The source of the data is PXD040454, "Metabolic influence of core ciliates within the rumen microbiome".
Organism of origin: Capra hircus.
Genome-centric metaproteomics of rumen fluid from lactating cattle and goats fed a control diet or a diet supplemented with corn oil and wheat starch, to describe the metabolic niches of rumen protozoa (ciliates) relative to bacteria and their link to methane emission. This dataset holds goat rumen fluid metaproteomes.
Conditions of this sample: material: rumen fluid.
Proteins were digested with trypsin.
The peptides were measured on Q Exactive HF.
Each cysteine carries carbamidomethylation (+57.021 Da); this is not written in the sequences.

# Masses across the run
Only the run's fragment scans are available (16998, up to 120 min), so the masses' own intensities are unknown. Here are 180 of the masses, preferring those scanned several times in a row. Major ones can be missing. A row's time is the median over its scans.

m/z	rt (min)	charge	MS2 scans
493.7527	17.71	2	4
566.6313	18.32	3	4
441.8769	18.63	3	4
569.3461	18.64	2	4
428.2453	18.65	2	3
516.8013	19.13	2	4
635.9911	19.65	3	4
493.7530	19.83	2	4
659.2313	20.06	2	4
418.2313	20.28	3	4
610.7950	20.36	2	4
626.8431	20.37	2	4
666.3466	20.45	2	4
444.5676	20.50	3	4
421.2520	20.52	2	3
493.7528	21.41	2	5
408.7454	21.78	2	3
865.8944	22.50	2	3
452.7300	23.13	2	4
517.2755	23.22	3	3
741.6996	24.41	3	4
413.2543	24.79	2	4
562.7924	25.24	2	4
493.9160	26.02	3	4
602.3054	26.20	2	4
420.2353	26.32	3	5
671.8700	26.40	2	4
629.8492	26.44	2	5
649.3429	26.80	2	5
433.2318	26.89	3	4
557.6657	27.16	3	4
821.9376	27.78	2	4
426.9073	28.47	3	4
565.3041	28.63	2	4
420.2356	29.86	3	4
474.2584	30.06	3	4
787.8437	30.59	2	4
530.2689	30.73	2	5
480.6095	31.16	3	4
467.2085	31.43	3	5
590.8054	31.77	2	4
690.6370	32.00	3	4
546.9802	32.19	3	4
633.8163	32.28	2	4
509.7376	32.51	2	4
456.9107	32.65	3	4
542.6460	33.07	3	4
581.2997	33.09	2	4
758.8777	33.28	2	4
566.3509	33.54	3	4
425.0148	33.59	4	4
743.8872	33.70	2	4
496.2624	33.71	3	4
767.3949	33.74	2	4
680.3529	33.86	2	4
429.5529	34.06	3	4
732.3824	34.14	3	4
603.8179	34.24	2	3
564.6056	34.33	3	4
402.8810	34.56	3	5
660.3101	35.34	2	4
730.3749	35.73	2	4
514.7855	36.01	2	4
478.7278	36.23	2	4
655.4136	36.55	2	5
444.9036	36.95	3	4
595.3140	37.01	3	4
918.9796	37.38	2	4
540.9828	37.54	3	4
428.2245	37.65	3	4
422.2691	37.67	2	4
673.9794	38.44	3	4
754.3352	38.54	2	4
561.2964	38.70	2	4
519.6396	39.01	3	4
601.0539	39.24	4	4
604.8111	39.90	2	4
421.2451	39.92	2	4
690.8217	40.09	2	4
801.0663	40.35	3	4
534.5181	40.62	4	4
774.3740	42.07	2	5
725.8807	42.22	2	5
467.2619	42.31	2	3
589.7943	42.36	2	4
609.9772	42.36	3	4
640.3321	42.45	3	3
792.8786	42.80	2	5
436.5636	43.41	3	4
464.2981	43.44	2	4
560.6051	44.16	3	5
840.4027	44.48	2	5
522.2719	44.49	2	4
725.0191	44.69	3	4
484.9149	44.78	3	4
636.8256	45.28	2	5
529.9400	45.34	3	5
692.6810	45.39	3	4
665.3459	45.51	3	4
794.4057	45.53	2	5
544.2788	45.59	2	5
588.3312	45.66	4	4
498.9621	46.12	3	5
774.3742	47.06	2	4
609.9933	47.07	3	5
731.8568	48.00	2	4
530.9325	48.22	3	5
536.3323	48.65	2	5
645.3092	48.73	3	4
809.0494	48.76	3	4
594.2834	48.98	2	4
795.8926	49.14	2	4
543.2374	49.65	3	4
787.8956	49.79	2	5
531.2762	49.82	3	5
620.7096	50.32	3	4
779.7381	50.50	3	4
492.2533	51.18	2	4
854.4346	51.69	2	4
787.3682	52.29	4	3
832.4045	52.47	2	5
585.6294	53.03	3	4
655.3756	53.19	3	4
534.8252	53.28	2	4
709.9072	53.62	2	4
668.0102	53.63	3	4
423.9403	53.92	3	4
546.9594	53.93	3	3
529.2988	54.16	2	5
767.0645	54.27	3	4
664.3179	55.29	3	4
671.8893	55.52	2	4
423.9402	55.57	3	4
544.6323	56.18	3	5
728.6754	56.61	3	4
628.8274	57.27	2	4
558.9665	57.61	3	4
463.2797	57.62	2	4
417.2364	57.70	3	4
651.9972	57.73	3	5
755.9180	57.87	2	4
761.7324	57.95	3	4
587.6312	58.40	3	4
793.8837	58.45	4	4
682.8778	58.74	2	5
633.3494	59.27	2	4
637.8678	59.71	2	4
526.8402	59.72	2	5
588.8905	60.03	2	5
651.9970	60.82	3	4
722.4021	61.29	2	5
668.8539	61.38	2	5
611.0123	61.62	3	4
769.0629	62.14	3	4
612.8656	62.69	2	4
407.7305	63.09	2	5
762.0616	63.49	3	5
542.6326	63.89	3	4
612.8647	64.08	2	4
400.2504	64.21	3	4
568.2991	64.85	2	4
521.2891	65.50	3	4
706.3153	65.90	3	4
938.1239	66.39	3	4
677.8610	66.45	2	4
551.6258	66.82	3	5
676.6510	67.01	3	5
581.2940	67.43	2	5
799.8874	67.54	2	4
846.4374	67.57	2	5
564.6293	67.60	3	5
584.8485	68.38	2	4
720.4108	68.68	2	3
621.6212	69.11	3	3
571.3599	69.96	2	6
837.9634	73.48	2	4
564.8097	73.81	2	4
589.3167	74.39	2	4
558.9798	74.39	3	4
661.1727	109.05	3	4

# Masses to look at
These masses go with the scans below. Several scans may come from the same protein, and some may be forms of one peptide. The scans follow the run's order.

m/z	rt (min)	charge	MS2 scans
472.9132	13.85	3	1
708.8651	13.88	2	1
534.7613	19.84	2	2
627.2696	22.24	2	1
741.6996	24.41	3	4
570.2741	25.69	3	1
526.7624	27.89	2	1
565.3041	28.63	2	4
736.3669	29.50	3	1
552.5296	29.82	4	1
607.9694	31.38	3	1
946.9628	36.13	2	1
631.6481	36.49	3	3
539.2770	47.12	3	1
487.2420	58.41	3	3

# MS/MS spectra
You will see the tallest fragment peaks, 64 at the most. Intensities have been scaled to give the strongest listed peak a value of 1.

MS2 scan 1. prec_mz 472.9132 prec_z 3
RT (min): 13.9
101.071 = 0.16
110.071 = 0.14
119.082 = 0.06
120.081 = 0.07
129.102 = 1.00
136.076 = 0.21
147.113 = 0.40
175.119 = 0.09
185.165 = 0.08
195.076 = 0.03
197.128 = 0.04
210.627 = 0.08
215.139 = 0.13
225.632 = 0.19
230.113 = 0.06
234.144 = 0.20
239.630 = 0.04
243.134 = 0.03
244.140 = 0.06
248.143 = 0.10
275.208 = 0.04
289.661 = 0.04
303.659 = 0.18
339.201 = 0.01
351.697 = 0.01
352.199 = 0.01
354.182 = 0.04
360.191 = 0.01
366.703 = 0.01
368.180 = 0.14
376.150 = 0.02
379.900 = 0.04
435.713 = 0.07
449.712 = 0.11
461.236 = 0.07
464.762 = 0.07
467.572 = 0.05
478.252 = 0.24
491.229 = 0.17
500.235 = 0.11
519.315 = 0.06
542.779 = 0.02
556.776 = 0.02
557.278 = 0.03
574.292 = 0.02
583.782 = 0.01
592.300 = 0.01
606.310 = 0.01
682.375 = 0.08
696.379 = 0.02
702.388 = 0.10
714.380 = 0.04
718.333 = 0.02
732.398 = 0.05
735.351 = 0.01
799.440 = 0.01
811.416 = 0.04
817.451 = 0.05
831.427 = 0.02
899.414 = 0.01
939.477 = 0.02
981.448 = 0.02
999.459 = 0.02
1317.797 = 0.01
ID: SRPHQEYTLASK
Confidence in the match: 99%
From: Carbonic anhydrase (CA6, A0A452DMT4)
Annotated peaks: 129.102 y1-H2O; 147.113 y1; 478.252 b4; 136.076 immonium Y; 234.144 y2; 303.659 b5++; 491.229 b8-H2O++; 101.071 immonium Q; 110.071 immonium H; 368.180 b6++; 215.139 int(TL); 449.712 b7++; 500.235 b8++; 682.375 y6; 461.236 y8-H2O++; 244.140 b2; 519.315 y5; 811.416 y7; 239.630 b4++; 197.128 int(TL-H2O); 999.459 b8; 556.776 b9++; 981.448 b8-H2O; 939.477 y8; 718.333 b6-NH3; 592.300 b10++; 735.351 b6; 583.782 b10-NH3++; 606.310 b5

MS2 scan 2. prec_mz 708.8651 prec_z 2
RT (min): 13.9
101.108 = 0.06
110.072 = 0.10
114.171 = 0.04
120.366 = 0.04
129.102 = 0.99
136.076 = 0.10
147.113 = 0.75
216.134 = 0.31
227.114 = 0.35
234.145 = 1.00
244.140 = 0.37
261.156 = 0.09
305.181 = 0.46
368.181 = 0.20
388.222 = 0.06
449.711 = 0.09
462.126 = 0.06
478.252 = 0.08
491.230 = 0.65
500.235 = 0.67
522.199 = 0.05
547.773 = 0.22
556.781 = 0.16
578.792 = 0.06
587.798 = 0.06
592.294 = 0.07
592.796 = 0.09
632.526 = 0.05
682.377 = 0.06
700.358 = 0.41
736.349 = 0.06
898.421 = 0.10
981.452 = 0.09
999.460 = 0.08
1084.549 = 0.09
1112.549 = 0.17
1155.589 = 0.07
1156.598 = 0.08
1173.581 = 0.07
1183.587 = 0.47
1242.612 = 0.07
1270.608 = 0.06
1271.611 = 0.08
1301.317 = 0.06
Same neutral mass as scan 1, in a different charge state and at about the same time. The peaks in common include that scan's b7++, b8, b8++, b9++, b10++, y1, y2 and y6.
ID: SRPHQEYTLASK
Confidence in the match: 99%
From: Carbonic anhydrase (CA6, A0A452DMT4)
Annotated peaks: 234.145 y2; 129.102 y1-H2O; 147.113 y1; 500.235 b8++; 491.230 b8-H2O++; 1183.587 b10; 305.181 y3; 700.358 precursor-NH3++; 244.140 b2; 227.114 b2-NH3; 216.134 y2-H2O; 547.773 b9-H2O++; 368.181 b6++; 1112.549 b9; 556.781 b9++; 136.076 immonium Y; 110.072 immonium H; 898.421 b7; 981.452 b8-H2O; 449.711 b7++; 1084.549 a9; 592.796 b10++ iso1; 1156.598 y10-H2O iso1; 999.460 b8; 478.252 b4; 1271.611 b11 iso1; 592.294 b10++; 1173.581 y10; 1155.589 y10-H2O; 1270.608 b11; 101.108 immonium K; 682.377 y6

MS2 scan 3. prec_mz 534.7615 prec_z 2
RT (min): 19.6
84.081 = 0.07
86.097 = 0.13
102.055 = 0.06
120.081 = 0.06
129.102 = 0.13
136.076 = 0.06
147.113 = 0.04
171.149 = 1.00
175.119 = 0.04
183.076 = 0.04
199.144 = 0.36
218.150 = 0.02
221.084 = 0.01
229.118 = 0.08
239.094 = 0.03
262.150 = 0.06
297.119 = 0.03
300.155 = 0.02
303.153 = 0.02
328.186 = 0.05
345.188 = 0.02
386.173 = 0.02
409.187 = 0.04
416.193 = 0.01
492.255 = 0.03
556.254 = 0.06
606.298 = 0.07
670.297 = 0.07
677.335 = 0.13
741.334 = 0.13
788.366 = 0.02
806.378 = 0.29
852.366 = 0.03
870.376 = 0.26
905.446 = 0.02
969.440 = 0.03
ID: VVEANFM[+15.9949]SR
Confidence in the match: 99%
From: Carbonic anhydrase (CA6, A0A452DMT4)
Annotated peaks: 171.149 a2; 199.144 b2; 806.378 y7-CH4SO; 870.376 y7; 677.335 y6-CH4SO; 741.334 y6; 229.118 int(VE); 670.297 y5; 606.298 y5-CH4SO; 262.150 y2; 556.254 y4; 120.081 immonium F; 102.055 immonium E; 328.186 b3; 175.119 y1; 409.187 y3; 492.255 y4-CH4SO; 969.440 y8; 852.366 y7-H2O; 905.446 y8-CH4SO; 345.188 y3-CH4SO; 300.155 int(VEA)

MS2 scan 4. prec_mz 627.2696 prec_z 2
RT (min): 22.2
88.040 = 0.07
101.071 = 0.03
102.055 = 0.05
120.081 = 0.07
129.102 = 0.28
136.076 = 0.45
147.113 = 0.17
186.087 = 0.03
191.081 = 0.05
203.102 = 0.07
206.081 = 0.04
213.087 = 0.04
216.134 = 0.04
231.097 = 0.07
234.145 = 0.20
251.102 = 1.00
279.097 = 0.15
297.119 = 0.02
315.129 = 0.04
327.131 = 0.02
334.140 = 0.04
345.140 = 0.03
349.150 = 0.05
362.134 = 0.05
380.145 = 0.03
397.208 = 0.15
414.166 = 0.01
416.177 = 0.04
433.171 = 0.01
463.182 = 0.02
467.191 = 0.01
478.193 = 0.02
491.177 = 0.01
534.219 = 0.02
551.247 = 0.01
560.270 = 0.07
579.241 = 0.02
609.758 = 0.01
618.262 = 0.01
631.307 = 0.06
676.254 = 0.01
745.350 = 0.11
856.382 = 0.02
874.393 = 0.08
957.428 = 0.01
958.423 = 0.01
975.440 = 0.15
ID: DYTENAYYSK
Confidence in the match: 99%
From: Carbonic anhydrase (CA6, A0A452DMT4)
Annotated peaks: 251.102 a2; 136.076 immonium Y; 129.102 y1-H2O; 234.145 y2; 147.113 y1; 397.208 y3; 975.440 y8; 279.097 b2; 745.350 y6; 874.393 y7; 560.270 y4; 231.097 int(TE); 88.040 a1; 203.102 int(TE-CO); 631.307 y5; 349.150 int(NAY); 362.134 b3-H2O; 102.055 immonium E; 416.177 int(TENA); 213.087 int(TE-H2O); 216.134 y2-H2O; 315.129 int(ENA); 186.087 int(NA); 345.140 int(TEN); 380.145 b3; 327.131 int(YY); 856.382 y7-H2O; 297.119 int(ENA-H2O); 478.193 int(ENAY); 491.177 b4-H2O; 958.423 y8-NH3; 414.166 int(YYS); 676.254 b6-H2O; 957.428 y8-H2O; 618.262 precursor-H2O++

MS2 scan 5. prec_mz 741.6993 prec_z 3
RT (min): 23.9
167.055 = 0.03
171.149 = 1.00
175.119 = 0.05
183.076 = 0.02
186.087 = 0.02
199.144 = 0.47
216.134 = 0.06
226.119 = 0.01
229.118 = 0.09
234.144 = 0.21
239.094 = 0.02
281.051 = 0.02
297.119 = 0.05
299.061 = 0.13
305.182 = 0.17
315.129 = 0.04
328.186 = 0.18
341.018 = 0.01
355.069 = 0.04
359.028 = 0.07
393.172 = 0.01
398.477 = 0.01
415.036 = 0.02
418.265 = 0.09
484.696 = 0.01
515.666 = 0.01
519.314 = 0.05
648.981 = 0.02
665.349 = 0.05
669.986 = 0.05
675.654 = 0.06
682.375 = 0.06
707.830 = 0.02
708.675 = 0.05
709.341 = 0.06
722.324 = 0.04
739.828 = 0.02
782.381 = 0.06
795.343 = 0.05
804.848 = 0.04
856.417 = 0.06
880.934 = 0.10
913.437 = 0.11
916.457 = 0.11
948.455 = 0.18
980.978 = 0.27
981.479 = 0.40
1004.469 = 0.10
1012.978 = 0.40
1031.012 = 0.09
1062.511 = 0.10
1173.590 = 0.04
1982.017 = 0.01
Compared with scan 1, this peptide measures about 806.36 Da heavier. Shared peaks include scan 1's y2, y5 and y6.
ID: VVEANFM[+15.9949]SRPHQEYTLASK
Confidence in the match: 99%
From: Carbonic anhydrase (CA6, A0A452DMT4)
Annotated peaks: 171.149 a2; 199.144 b2; 981.479 y17-CH4SO++ iso1; 1012.978 y17++; 980.978 y17-CH4SO++; 234.144 y2; 948.455 y16++; 328.186 b3; 305.182 y3; 916.457 y16-CH4SO++; 1004.469 y17-NH3++; 1062.511 y18++; 229.118 int(VE); 418.265 y4; 675.654 y17+++; 682.375 y6; 216.134 y2-H2O; 782.381 y13++; 708.675 y18+++; 665.349 y11++; 519.314 y5; 297.119 int(EAN-H2O); 1173.590 y10; 315.129 int(EAN); 186.087 int(AN)

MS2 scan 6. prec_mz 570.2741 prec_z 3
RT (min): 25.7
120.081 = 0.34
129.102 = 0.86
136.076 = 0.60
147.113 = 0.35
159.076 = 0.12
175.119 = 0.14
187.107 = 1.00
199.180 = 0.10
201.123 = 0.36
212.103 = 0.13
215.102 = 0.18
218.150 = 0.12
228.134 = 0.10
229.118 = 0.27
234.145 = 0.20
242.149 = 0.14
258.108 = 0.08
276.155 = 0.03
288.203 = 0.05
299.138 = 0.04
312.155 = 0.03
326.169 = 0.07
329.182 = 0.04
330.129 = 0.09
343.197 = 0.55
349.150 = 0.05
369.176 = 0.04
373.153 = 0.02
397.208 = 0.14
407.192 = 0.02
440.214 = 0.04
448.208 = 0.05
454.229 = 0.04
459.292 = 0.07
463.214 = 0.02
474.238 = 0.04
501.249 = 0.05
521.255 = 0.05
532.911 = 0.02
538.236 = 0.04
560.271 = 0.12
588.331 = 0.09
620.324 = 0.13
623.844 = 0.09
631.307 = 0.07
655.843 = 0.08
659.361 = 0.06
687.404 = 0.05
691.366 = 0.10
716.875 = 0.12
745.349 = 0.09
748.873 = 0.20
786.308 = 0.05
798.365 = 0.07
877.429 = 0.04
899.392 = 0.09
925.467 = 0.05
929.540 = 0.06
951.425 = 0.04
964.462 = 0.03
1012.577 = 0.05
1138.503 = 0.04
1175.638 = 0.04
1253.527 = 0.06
Relative to scan 4, the neutral mass is about 455.28 Da heavier. Recurring here: that scan's y1, y2, y3, y4, y5 and y6.
ID: VEVKDYTENAYYSK
Confidence in the match: 99%
From: Carbonic anhydrase (CA6, A0A452DMT4)
Annotated peaks: 129.102 y1-H2O; 136.076 immonium Y; 343.197 int(VKD); 201.123 a2; 147.113 y1; 229.118 b2; 234.145 y2; 397.208 y3; 560.271 y4; 745.349 y6; 631.307 y5; 1253.527 y10; 349.150 int(NAY); 1138.503 y9; 964.462 b8; 407.192 int(KDY)

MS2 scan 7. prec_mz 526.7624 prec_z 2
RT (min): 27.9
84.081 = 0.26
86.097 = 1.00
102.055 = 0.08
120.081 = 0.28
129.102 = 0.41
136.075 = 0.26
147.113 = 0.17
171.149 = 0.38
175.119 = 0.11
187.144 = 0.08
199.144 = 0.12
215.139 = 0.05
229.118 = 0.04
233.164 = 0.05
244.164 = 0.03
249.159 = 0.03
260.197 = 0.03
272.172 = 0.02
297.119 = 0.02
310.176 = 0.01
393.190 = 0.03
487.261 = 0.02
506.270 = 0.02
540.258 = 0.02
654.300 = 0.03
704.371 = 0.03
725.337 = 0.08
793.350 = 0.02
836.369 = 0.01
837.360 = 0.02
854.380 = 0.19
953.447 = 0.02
Against scan 3, the neutral mass is about 16.00 Da lighter. Shared peaks include that scan's b2 and y1. Shifted by that mass: scan 3's y3 to 393.190, y4 to 540.258, y5 to 654.300, y6 to 725.337, y7 to 854.380.
ID: VVEANFMSR
Confidence in the match: 99%
From: Carbonic anhydrase (CA6, A0A452DMT4)
Annotated peaks: 171.149 a2; 120.081 immonium F; 854.380 y7; 199.144 b2; 175.119 y1; 102.055 immonium E; 725.337 y6; 654.300 y5; 393.190 y3; 540.258 y4; 837.360 y7-NH3; 953.447 y8; 310.176 b3-H2O; 836.369 y7-H2O

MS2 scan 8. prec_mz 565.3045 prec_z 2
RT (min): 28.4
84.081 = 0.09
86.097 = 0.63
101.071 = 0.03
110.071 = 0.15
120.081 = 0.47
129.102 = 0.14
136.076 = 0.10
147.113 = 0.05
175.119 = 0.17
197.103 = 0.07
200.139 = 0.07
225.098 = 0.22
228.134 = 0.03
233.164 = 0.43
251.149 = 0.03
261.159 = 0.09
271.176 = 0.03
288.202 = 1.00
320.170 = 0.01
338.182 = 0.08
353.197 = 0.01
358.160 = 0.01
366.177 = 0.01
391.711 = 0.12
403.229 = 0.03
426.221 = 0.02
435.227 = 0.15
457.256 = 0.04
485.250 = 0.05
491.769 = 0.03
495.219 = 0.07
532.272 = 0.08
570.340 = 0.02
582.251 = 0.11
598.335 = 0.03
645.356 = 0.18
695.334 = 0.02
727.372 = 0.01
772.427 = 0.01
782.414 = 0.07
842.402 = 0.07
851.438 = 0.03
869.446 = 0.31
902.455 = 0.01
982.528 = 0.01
ID: FISHLEDIR
Confidence in the match: 99%
From: Carbonic anhydrase (CA6, A0A452DMT4)
Annotated peaks: 288.202 y2; 86.097 immonium L/I; 120.081 immonium F; 233.164 a2; 869.446 y7; 225.098 int(SH); 645.356 y5; 175.119 y1; 435.227 y7++; 110.071 immonium H; 391.711 y6++; 261.159 b2; 338.182 int(ISH); 532.272 y4; 495.219 int(HLED); 842.402 b7; 782.414 y6; 197.103 int(SH-CO); 485.250 b4; 457.256 a4; 251.149 int(HL); 271.176 y2-NH3; 491.769 y8++; 598.335 b5; 403.229 y3; 851.438 y7-H2O; 570.340 a5; 426.221 y7-H2O++; 727.372 b6; 982.528 y8; 320.170 int(ISH-H2O); 358.160 int(LED)

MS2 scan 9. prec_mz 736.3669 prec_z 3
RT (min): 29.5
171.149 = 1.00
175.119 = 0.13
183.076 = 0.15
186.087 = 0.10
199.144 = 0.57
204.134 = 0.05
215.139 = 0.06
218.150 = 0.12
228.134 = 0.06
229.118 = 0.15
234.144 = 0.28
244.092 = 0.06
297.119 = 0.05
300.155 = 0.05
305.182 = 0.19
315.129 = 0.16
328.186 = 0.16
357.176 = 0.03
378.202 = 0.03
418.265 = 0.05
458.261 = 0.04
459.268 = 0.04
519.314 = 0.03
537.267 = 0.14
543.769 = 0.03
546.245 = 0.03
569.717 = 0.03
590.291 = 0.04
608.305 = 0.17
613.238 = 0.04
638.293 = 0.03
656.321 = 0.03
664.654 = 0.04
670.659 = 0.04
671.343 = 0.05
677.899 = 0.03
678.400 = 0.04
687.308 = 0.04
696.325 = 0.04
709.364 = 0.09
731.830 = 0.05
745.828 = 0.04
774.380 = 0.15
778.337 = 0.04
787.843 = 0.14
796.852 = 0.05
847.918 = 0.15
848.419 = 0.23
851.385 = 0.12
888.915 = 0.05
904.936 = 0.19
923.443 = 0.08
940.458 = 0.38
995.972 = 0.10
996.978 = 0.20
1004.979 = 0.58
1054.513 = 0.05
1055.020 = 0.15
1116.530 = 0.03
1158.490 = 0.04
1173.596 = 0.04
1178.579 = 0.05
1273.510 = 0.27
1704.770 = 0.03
Compared with scan 5, this peptide measures about 16.00 Da lighter. Recurring here: that scan's b2, b3, y2, y3, y4, y5 and y10. Moved by the same mass, divided by the ion's charge: that scan's y13++ to 774.380, y16++ to 940.458, y17++ to 1004.979, y18++ to 1054.513.
ID: VVEANFMSRPHQEYTLASK
Confidence in the match: 99%
From: Carbonic anhydrase (CA6, A0A452DMT4)
Annotated peaks: 171.149 a2; 1004.979 y17++; 199.144 b2; 940.458 y16++; 234.144 y2; 848.419 y14++ iso1; 305.182 y3; 904.936 y15++; 328.186 b3; 847.918 y14++; 229.118 int(VE); 774.380 y13++; 995.972 y17-H2O++; 186.087 int(AN); 215.139 int(TL); 1054.513 y18++; 300.155 int(VEA); 418.265 y4; 1173.596 y10; 519.314 y5; 378.202 int(YTL)
Likely also present: AQDCFNEAGFDAK, 2+, precursor 736.81. Ions: 218.150 y2; 315.129 b3; 537.267 y5; 608.305 y6; 851.385 y8; 1158.490 y10; 1273.510 y11

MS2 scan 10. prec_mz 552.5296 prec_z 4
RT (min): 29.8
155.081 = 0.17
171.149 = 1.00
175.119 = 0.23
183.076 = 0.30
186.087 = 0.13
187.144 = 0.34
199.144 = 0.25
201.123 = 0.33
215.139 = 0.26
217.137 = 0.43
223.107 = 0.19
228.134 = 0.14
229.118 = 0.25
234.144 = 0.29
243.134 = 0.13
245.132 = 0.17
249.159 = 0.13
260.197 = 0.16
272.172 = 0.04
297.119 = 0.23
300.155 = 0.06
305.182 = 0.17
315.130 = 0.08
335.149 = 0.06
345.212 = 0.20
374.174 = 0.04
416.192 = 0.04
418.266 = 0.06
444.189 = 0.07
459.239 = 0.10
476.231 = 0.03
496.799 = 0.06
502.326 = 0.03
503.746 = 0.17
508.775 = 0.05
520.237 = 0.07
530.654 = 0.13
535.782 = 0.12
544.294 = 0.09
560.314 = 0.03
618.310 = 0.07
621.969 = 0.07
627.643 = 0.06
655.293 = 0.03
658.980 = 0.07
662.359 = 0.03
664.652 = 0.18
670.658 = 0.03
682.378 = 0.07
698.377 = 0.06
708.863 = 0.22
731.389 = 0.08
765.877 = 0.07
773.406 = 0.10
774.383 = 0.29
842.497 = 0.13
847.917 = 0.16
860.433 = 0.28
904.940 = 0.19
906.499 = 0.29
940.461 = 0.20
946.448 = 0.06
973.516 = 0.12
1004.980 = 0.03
Same neutral mass as scan 9, at another charge and at about the same time. Shared peaks include that scan's y2, y3, y4, y13++, y14++, y15++, y16++ and y17++.
ID: VVEANFMSRPHQEYTLASK
Confidence in the match: 99%
From: Carbonic anhydrase (CA6, A0A452DMT4)
Annotated peaks: 171.149 a2; 201.123 y4-NH3++; 234.144 y2; 774.383 y13++; 199.144 b2; 297.119 int(EAN-H2O); 708.863 y12++; 940.461 y16++; 904.940 y15++; 305.182 y3; 847.917 y14++; 315.130 int(EAN); 765.877 y13-NH3++; 682.378 y6; 418.266 y4; 300.155 int(VEA); 1004.980 y17++

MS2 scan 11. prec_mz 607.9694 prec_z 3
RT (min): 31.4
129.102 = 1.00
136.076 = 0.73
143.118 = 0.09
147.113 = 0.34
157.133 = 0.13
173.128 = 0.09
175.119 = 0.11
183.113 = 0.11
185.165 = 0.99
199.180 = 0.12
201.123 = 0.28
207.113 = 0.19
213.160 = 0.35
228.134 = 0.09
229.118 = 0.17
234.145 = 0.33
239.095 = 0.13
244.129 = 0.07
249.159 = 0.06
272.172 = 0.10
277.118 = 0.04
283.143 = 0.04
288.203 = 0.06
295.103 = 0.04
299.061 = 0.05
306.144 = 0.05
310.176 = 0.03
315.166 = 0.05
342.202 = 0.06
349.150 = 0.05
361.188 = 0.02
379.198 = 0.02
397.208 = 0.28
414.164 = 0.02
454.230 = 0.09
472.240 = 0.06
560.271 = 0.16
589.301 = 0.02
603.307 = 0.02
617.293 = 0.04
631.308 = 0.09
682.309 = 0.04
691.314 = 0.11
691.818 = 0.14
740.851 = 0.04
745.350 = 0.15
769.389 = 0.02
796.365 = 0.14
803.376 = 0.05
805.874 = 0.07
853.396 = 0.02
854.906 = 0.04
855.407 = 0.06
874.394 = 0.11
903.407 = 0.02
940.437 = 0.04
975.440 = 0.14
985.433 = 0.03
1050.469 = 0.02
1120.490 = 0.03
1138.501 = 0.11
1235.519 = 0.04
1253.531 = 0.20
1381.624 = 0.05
Against scan 6, this peptide measures about 113.09 Da heavier. The peaks in common include scan 6's y1, y2, y3, y4, y5, y6, y9 and y10. Moved by the same mass: scan 6's b2 to 342.202 (b3 here).
ID: LVEVKDYTENAYYSK
Confidence in the match: 99%
From: Carbonic anhydrase (CA6, A0A452DMT4)
Annotated peaks: 129.102 y1-H2O; 185.165 a2; 136.076 immonium Y; 213.160 b2; 147.113 y1; 234.145 y2; 397.208 y3; 201.123 int(VE-CO); 1253.531 y10; 229.118 int(VE); 560.271 y4; 745.350 y6; 796.365 y13-H2O++; 975.440 y8; 691.818 y11++ iso1; 874.394 y7; 691.314 y11++; 1138.501 y9; 631.308 y5; 244.129 int(KD); 342.202 b3; 472.240 int(EVKD); 855.407 y14++ iso1; 349.150 int(NAY); 1381.624 y11; 740.851 y12++; 854.906 y14++; 682.309 y11-H2O++; 1235.519 y10-H2O; 1120.490 y9-H2O; 379.198 y3-H2O; 414.164 int(YYS)

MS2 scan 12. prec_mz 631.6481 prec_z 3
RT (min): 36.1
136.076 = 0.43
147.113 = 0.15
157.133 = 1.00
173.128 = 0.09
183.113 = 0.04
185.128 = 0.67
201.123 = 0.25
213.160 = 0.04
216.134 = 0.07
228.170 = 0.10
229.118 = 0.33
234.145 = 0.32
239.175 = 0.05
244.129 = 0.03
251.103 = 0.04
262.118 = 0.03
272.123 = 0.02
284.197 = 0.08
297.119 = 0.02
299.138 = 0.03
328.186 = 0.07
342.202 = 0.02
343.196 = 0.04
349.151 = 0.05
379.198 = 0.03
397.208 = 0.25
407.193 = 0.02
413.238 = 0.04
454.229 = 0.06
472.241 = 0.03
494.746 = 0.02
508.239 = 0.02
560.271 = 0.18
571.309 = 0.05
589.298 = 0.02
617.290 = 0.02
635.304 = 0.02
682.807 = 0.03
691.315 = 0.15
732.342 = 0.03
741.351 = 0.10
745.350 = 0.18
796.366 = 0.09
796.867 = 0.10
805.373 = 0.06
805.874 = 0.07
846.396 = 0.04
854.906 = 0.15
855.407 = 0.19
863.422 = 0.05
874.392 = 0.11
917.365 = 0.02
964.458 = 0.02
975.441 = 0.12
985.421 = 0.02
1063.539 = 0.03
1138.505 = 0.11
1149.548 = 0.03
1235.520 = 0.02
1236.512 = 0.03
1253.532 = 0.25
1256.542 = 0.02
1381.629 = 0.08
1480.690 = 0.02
Compared with scan 11, the neutral mass is about 71.04 Da heavier. Recurring here: scan 11's y6, y7, y8, y9, y10, y11, y11++ and y14++. Moved by the same mass: that scan's b2 to 284.197 (b3 here), b3 to 413.238 (b4 here).
ID: ALVEVKDYTENAYYSK
Confidence in the match: 99%
From: Carbonic anhydrase (CA6, A0A452DMT4)
Annotated peaks: 157.133 a2; 185.128 b2; 136.076 immonium Y; 229.118 int(VE); 234.145 y2; 201.123 int(VE-CO); 1253.532 y10; 397.208 y3; 855.407 y14++ iso1; 745.350 y6; 560.271 y4; 691.315 y11++; 854.906 y14++; 147.113 y1; 975.441 y8; 874.392 y7; 1138.505 y9; 796.867 y13-H2O++ iso1; 228.170 int(VK); 796.366 y13-H2O++; 284.197 b3; 1381.629 y11; 216.134 y2-H2O; 328.186 int(VEV); 805.874 y13++ iso1; 805.373 y13++; 349.151 int(NAY); 251.103 int(YS); 213.160 int(LV); 343.196 int(VKD); 413.238 b4; 846.396 y14-NH3++; 682.807 y11-NH3++; 472.241 int(EVKD); 244.129 int(KD); 732.342 y12-NH3++; 379.198 y3-H2O; 1236.512 y10-NH3; 508.239 int(KDYT); 272.123 y4-NH3++; 1235.520 y10-H2O; 342.202 int(LVE); 1480.690 y12; 407.193 int(KDY)

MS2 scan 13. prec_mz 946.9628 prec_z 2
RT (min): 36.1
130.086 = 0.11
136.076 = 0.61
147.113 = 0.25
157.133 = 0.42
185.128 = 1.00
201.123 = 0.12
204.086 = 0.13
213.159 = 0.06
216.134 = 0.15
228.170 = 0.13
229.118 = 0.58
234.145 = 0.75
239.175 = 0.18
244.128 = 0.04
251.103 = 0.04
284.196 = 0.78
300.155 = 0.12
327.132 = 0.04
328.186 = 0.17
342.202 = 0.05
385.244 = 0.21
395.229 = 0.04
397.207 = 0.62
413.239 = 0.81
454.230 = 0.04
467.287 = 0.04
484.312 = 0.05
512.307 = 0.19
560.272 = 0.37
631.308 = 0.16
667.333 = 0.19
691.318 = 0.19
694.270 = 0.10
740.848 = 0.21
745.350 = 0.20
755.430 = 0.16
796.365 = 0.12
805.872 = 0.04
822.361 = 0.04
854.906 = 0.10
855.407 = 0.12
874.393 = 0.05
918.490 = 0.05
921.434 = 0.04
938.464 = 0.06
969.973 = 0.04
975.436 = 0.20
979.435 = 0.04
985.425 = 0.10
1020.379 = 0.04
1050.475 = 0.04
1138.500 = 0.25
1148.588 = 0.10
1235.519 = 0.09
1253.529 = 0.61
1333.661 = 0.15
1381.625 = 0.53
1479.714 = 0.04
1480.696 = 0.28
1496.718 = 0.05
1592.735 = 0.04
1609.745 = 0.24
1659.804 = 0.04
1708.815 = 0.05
Same neutral mass as scan 12, in a different charge state and at about the same time. The peaks in common include scan 12's y7, y8, y9, y10, y11, y11++, y12 and y14++.
ID: ALVEVKDYTENAYYSK
Confidence in the match: 99%
From: Carbonic anhydrase (CA6, A0A452DMT4)
Annotated peaks: 185.128 b2; 413.239 b4; 284.196 b3; 234.145 y2; 397.207 y3; 1253.529 y10; 136.076 immonium Y; 229.118 int(VE); 1381.625 y11; 157.133 a2; 560.272 y4; 1480.696 y12; 1138.500 y9; 147.113 y1; 1609.745 y13; 740.848 y12++; 385.244 a4; 975.436 y8; 745.350 y6; 512.307 b5; 691.318 y11++; 667.333 b12++; 328.186 int(VEV); 755.430 b7; 631.308 y5; 1333.661 b12; 216.134 y2-H2O; 228.170 int(VK); 796.365 y13-H2O++; 201.123 int(VE-CO); 855.407 y14++ iso1; 130.086 y1-NH3; 1148.588 b10; 854.906 y14++; 1235.519 y10-H2O; 213.159 int(LV); 484.312 a5; 918.490 b8; 1708.815 y14; 342.202 int(LVE); 874.393 y7; 1496.718 b13; 327.132 int(YY); 244.128 int(KD); 251.103 int(YS); 395.229 b4-H2O

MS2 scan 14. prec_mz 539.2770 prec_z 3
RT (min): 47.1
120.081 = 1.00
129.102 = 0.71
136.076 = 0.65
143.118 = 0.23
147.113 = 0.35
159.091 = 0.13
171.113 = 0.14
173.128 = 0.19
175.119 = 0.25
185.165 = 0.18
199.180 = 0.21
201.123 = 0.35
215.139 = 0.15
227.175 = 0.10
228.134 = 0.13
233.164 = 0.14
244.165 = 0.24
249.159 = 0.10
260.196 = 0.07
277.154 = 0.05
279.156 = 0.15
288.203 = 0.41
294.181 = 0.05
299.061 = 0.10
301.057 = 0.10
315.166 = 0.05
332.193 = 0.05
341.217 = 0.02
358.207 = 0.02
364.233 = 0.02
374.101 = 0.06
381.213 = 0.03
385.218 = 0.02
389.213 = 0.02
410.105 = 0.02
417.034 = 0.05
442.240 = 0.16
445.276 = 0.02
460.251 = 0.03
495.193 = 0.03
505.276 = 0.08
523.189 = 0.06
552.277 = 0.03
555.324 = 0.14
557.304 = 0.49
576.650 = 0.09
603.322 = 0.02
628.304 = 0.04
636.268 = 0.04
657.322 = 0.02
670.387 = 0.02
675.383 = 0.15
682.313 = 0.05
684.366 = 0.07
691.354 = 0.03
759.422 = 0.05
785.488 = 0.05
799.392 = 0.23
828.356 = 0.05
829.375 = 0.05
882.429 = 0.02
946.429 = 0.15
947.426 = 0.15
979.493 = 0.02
ID: RGLDIEDM[+15.9949]LPGDLR
Confidence in the match: 99%
From: Carbonic anhydrase (CA6, A0A452DMT4)
Annotated peaks: 557.304 y5; 288.203 y2; 175.119 y1; 799.392 b7; 442.240 b4; 279.156 y5++; 947.426 b8 iso1; 946.429 b8; 555.324 b5; 684.366 b6; 460.251 y4; 385.218 y3-H2O; 882.429 b8-CH4SO; 670.387 y6

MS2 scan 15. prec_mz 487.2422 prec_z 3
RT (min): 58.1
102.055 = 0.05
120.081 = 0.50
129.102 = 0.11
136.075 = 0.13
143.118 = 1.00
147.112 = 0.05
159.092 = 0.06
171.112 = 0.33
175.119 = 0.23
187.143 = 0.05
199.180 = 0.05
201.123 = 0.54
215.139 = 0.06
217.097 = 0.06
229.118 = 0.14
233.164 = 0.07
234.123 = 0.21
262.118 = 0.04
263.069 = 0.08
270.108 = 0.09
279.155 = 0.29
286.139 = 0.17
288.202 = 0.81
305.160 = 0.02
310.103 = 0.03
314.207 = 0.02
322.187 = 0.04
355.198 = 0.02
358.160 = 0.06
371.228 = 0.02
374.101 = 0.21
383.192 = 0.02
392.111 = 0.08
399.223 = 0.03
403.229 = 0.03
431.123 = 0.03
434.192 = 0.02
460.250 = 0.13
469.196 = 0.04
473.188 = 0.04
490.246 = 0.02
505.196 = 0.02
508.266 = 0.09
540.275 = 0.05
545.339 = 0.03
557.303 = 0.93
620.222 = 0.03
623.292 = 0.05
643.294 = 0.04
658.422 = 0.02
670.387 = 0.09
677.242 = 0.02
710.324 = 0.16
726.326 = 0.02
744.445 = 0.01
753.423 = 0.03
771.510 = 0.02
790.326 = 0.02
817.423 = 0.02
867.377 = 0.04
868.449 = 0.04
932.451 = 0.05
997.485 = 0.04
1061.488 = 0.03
Against scan 14, the neutral mass is about 156.10 Da lighter. The peaks in common include that scan's y1, y2, y4, y5, y5++ and y6. Shifted by that mass: scan 14's b4 to 286.139 (b3 here), b5 to 399.223 (b4 here), b7 to 643.294 (b6 here), b8 to 790.326 (b7 here).
ID: GLDIEDM[+15.9949]LPGDLR
Confidence in the match: 99%
From: Carbonic anhydrase (CA6, A0A452DMT4)
Annotated peaks: 143.118 a2; 557.303 y5; 288.202 y2; 201.123 int(LD-CO); 171.112 b2; 279.155 y5++; 175.119 y1; 374.101 int(EDM[+15.9949]-H2O); 286.139 b3; 229.118 int(LD); 460.250 y4; 270.108 int(PGD); 670.387 y6; 263.069 int(DM[+15.9949]); 392.111 int(EDM[+15.9949]); 358.160 int(DIE); 102.055 immonium E; 932.451 y8; 540.275 y5-NH3; 643.294 b6; 868.449 y8-CH4SO; 473.188 int(DIED); 403.229 y3; 399.223 b4; 753.423 y7-CH4SO; 1061.488 y9; 371.228 a4; 726.326 b7-CH4SO; 790.326 b7; 383.192 int(LPGD); 817.423 y7; 505.196 int(IEDM[+15.9949])

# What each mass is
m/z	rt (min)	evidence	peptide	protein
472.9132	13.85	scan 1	SRPHQEYTLASK	CA6
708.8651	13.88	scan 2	SRPHQEYTLASK	CA6
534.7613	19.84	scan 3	VVEANFM[+15.9949]SR	CA6
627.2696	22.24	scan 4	DYTENAYYSK	CA6
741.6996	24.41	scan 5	VVEANFM[+15.9949]SRPHQEYTLASK	CA6
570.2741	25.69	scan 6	VEVKDYTENAYYSK	CA6
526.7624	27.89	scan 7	VVEANFMSR	CA6
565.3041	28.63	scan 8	FISHLEDIR	CA6
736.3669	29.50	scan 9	VVEANFMSRPHQEYTLASK	CA6
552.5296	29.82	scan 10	VVEANFMSRPHQEYTLASK	CA6
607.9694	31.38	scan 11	LVEVKDYTENAYYSK	CA6
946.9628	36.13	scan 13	ALVEVKDYTENAYYSK	CA6
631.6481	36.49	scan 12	ALVEVKDYTENAYYSK	CA6
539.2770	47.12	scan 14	RGLDIEDM[+15.9949]LPGDLR	CA6
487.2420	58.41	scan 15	GLDIEDM[+15.9949]LPGDLR	CA6

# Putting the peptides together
- Scans 1, 2, 3, 4, 5, 6, 7, 8, 9, 10, 11, 12, 13, 14 and 15: 10 peptides of Carbonic anhydrase (CA6, A0A452DMT4). These scans cover residues 164-188, 197-210 and 273-291 of its 324 residues.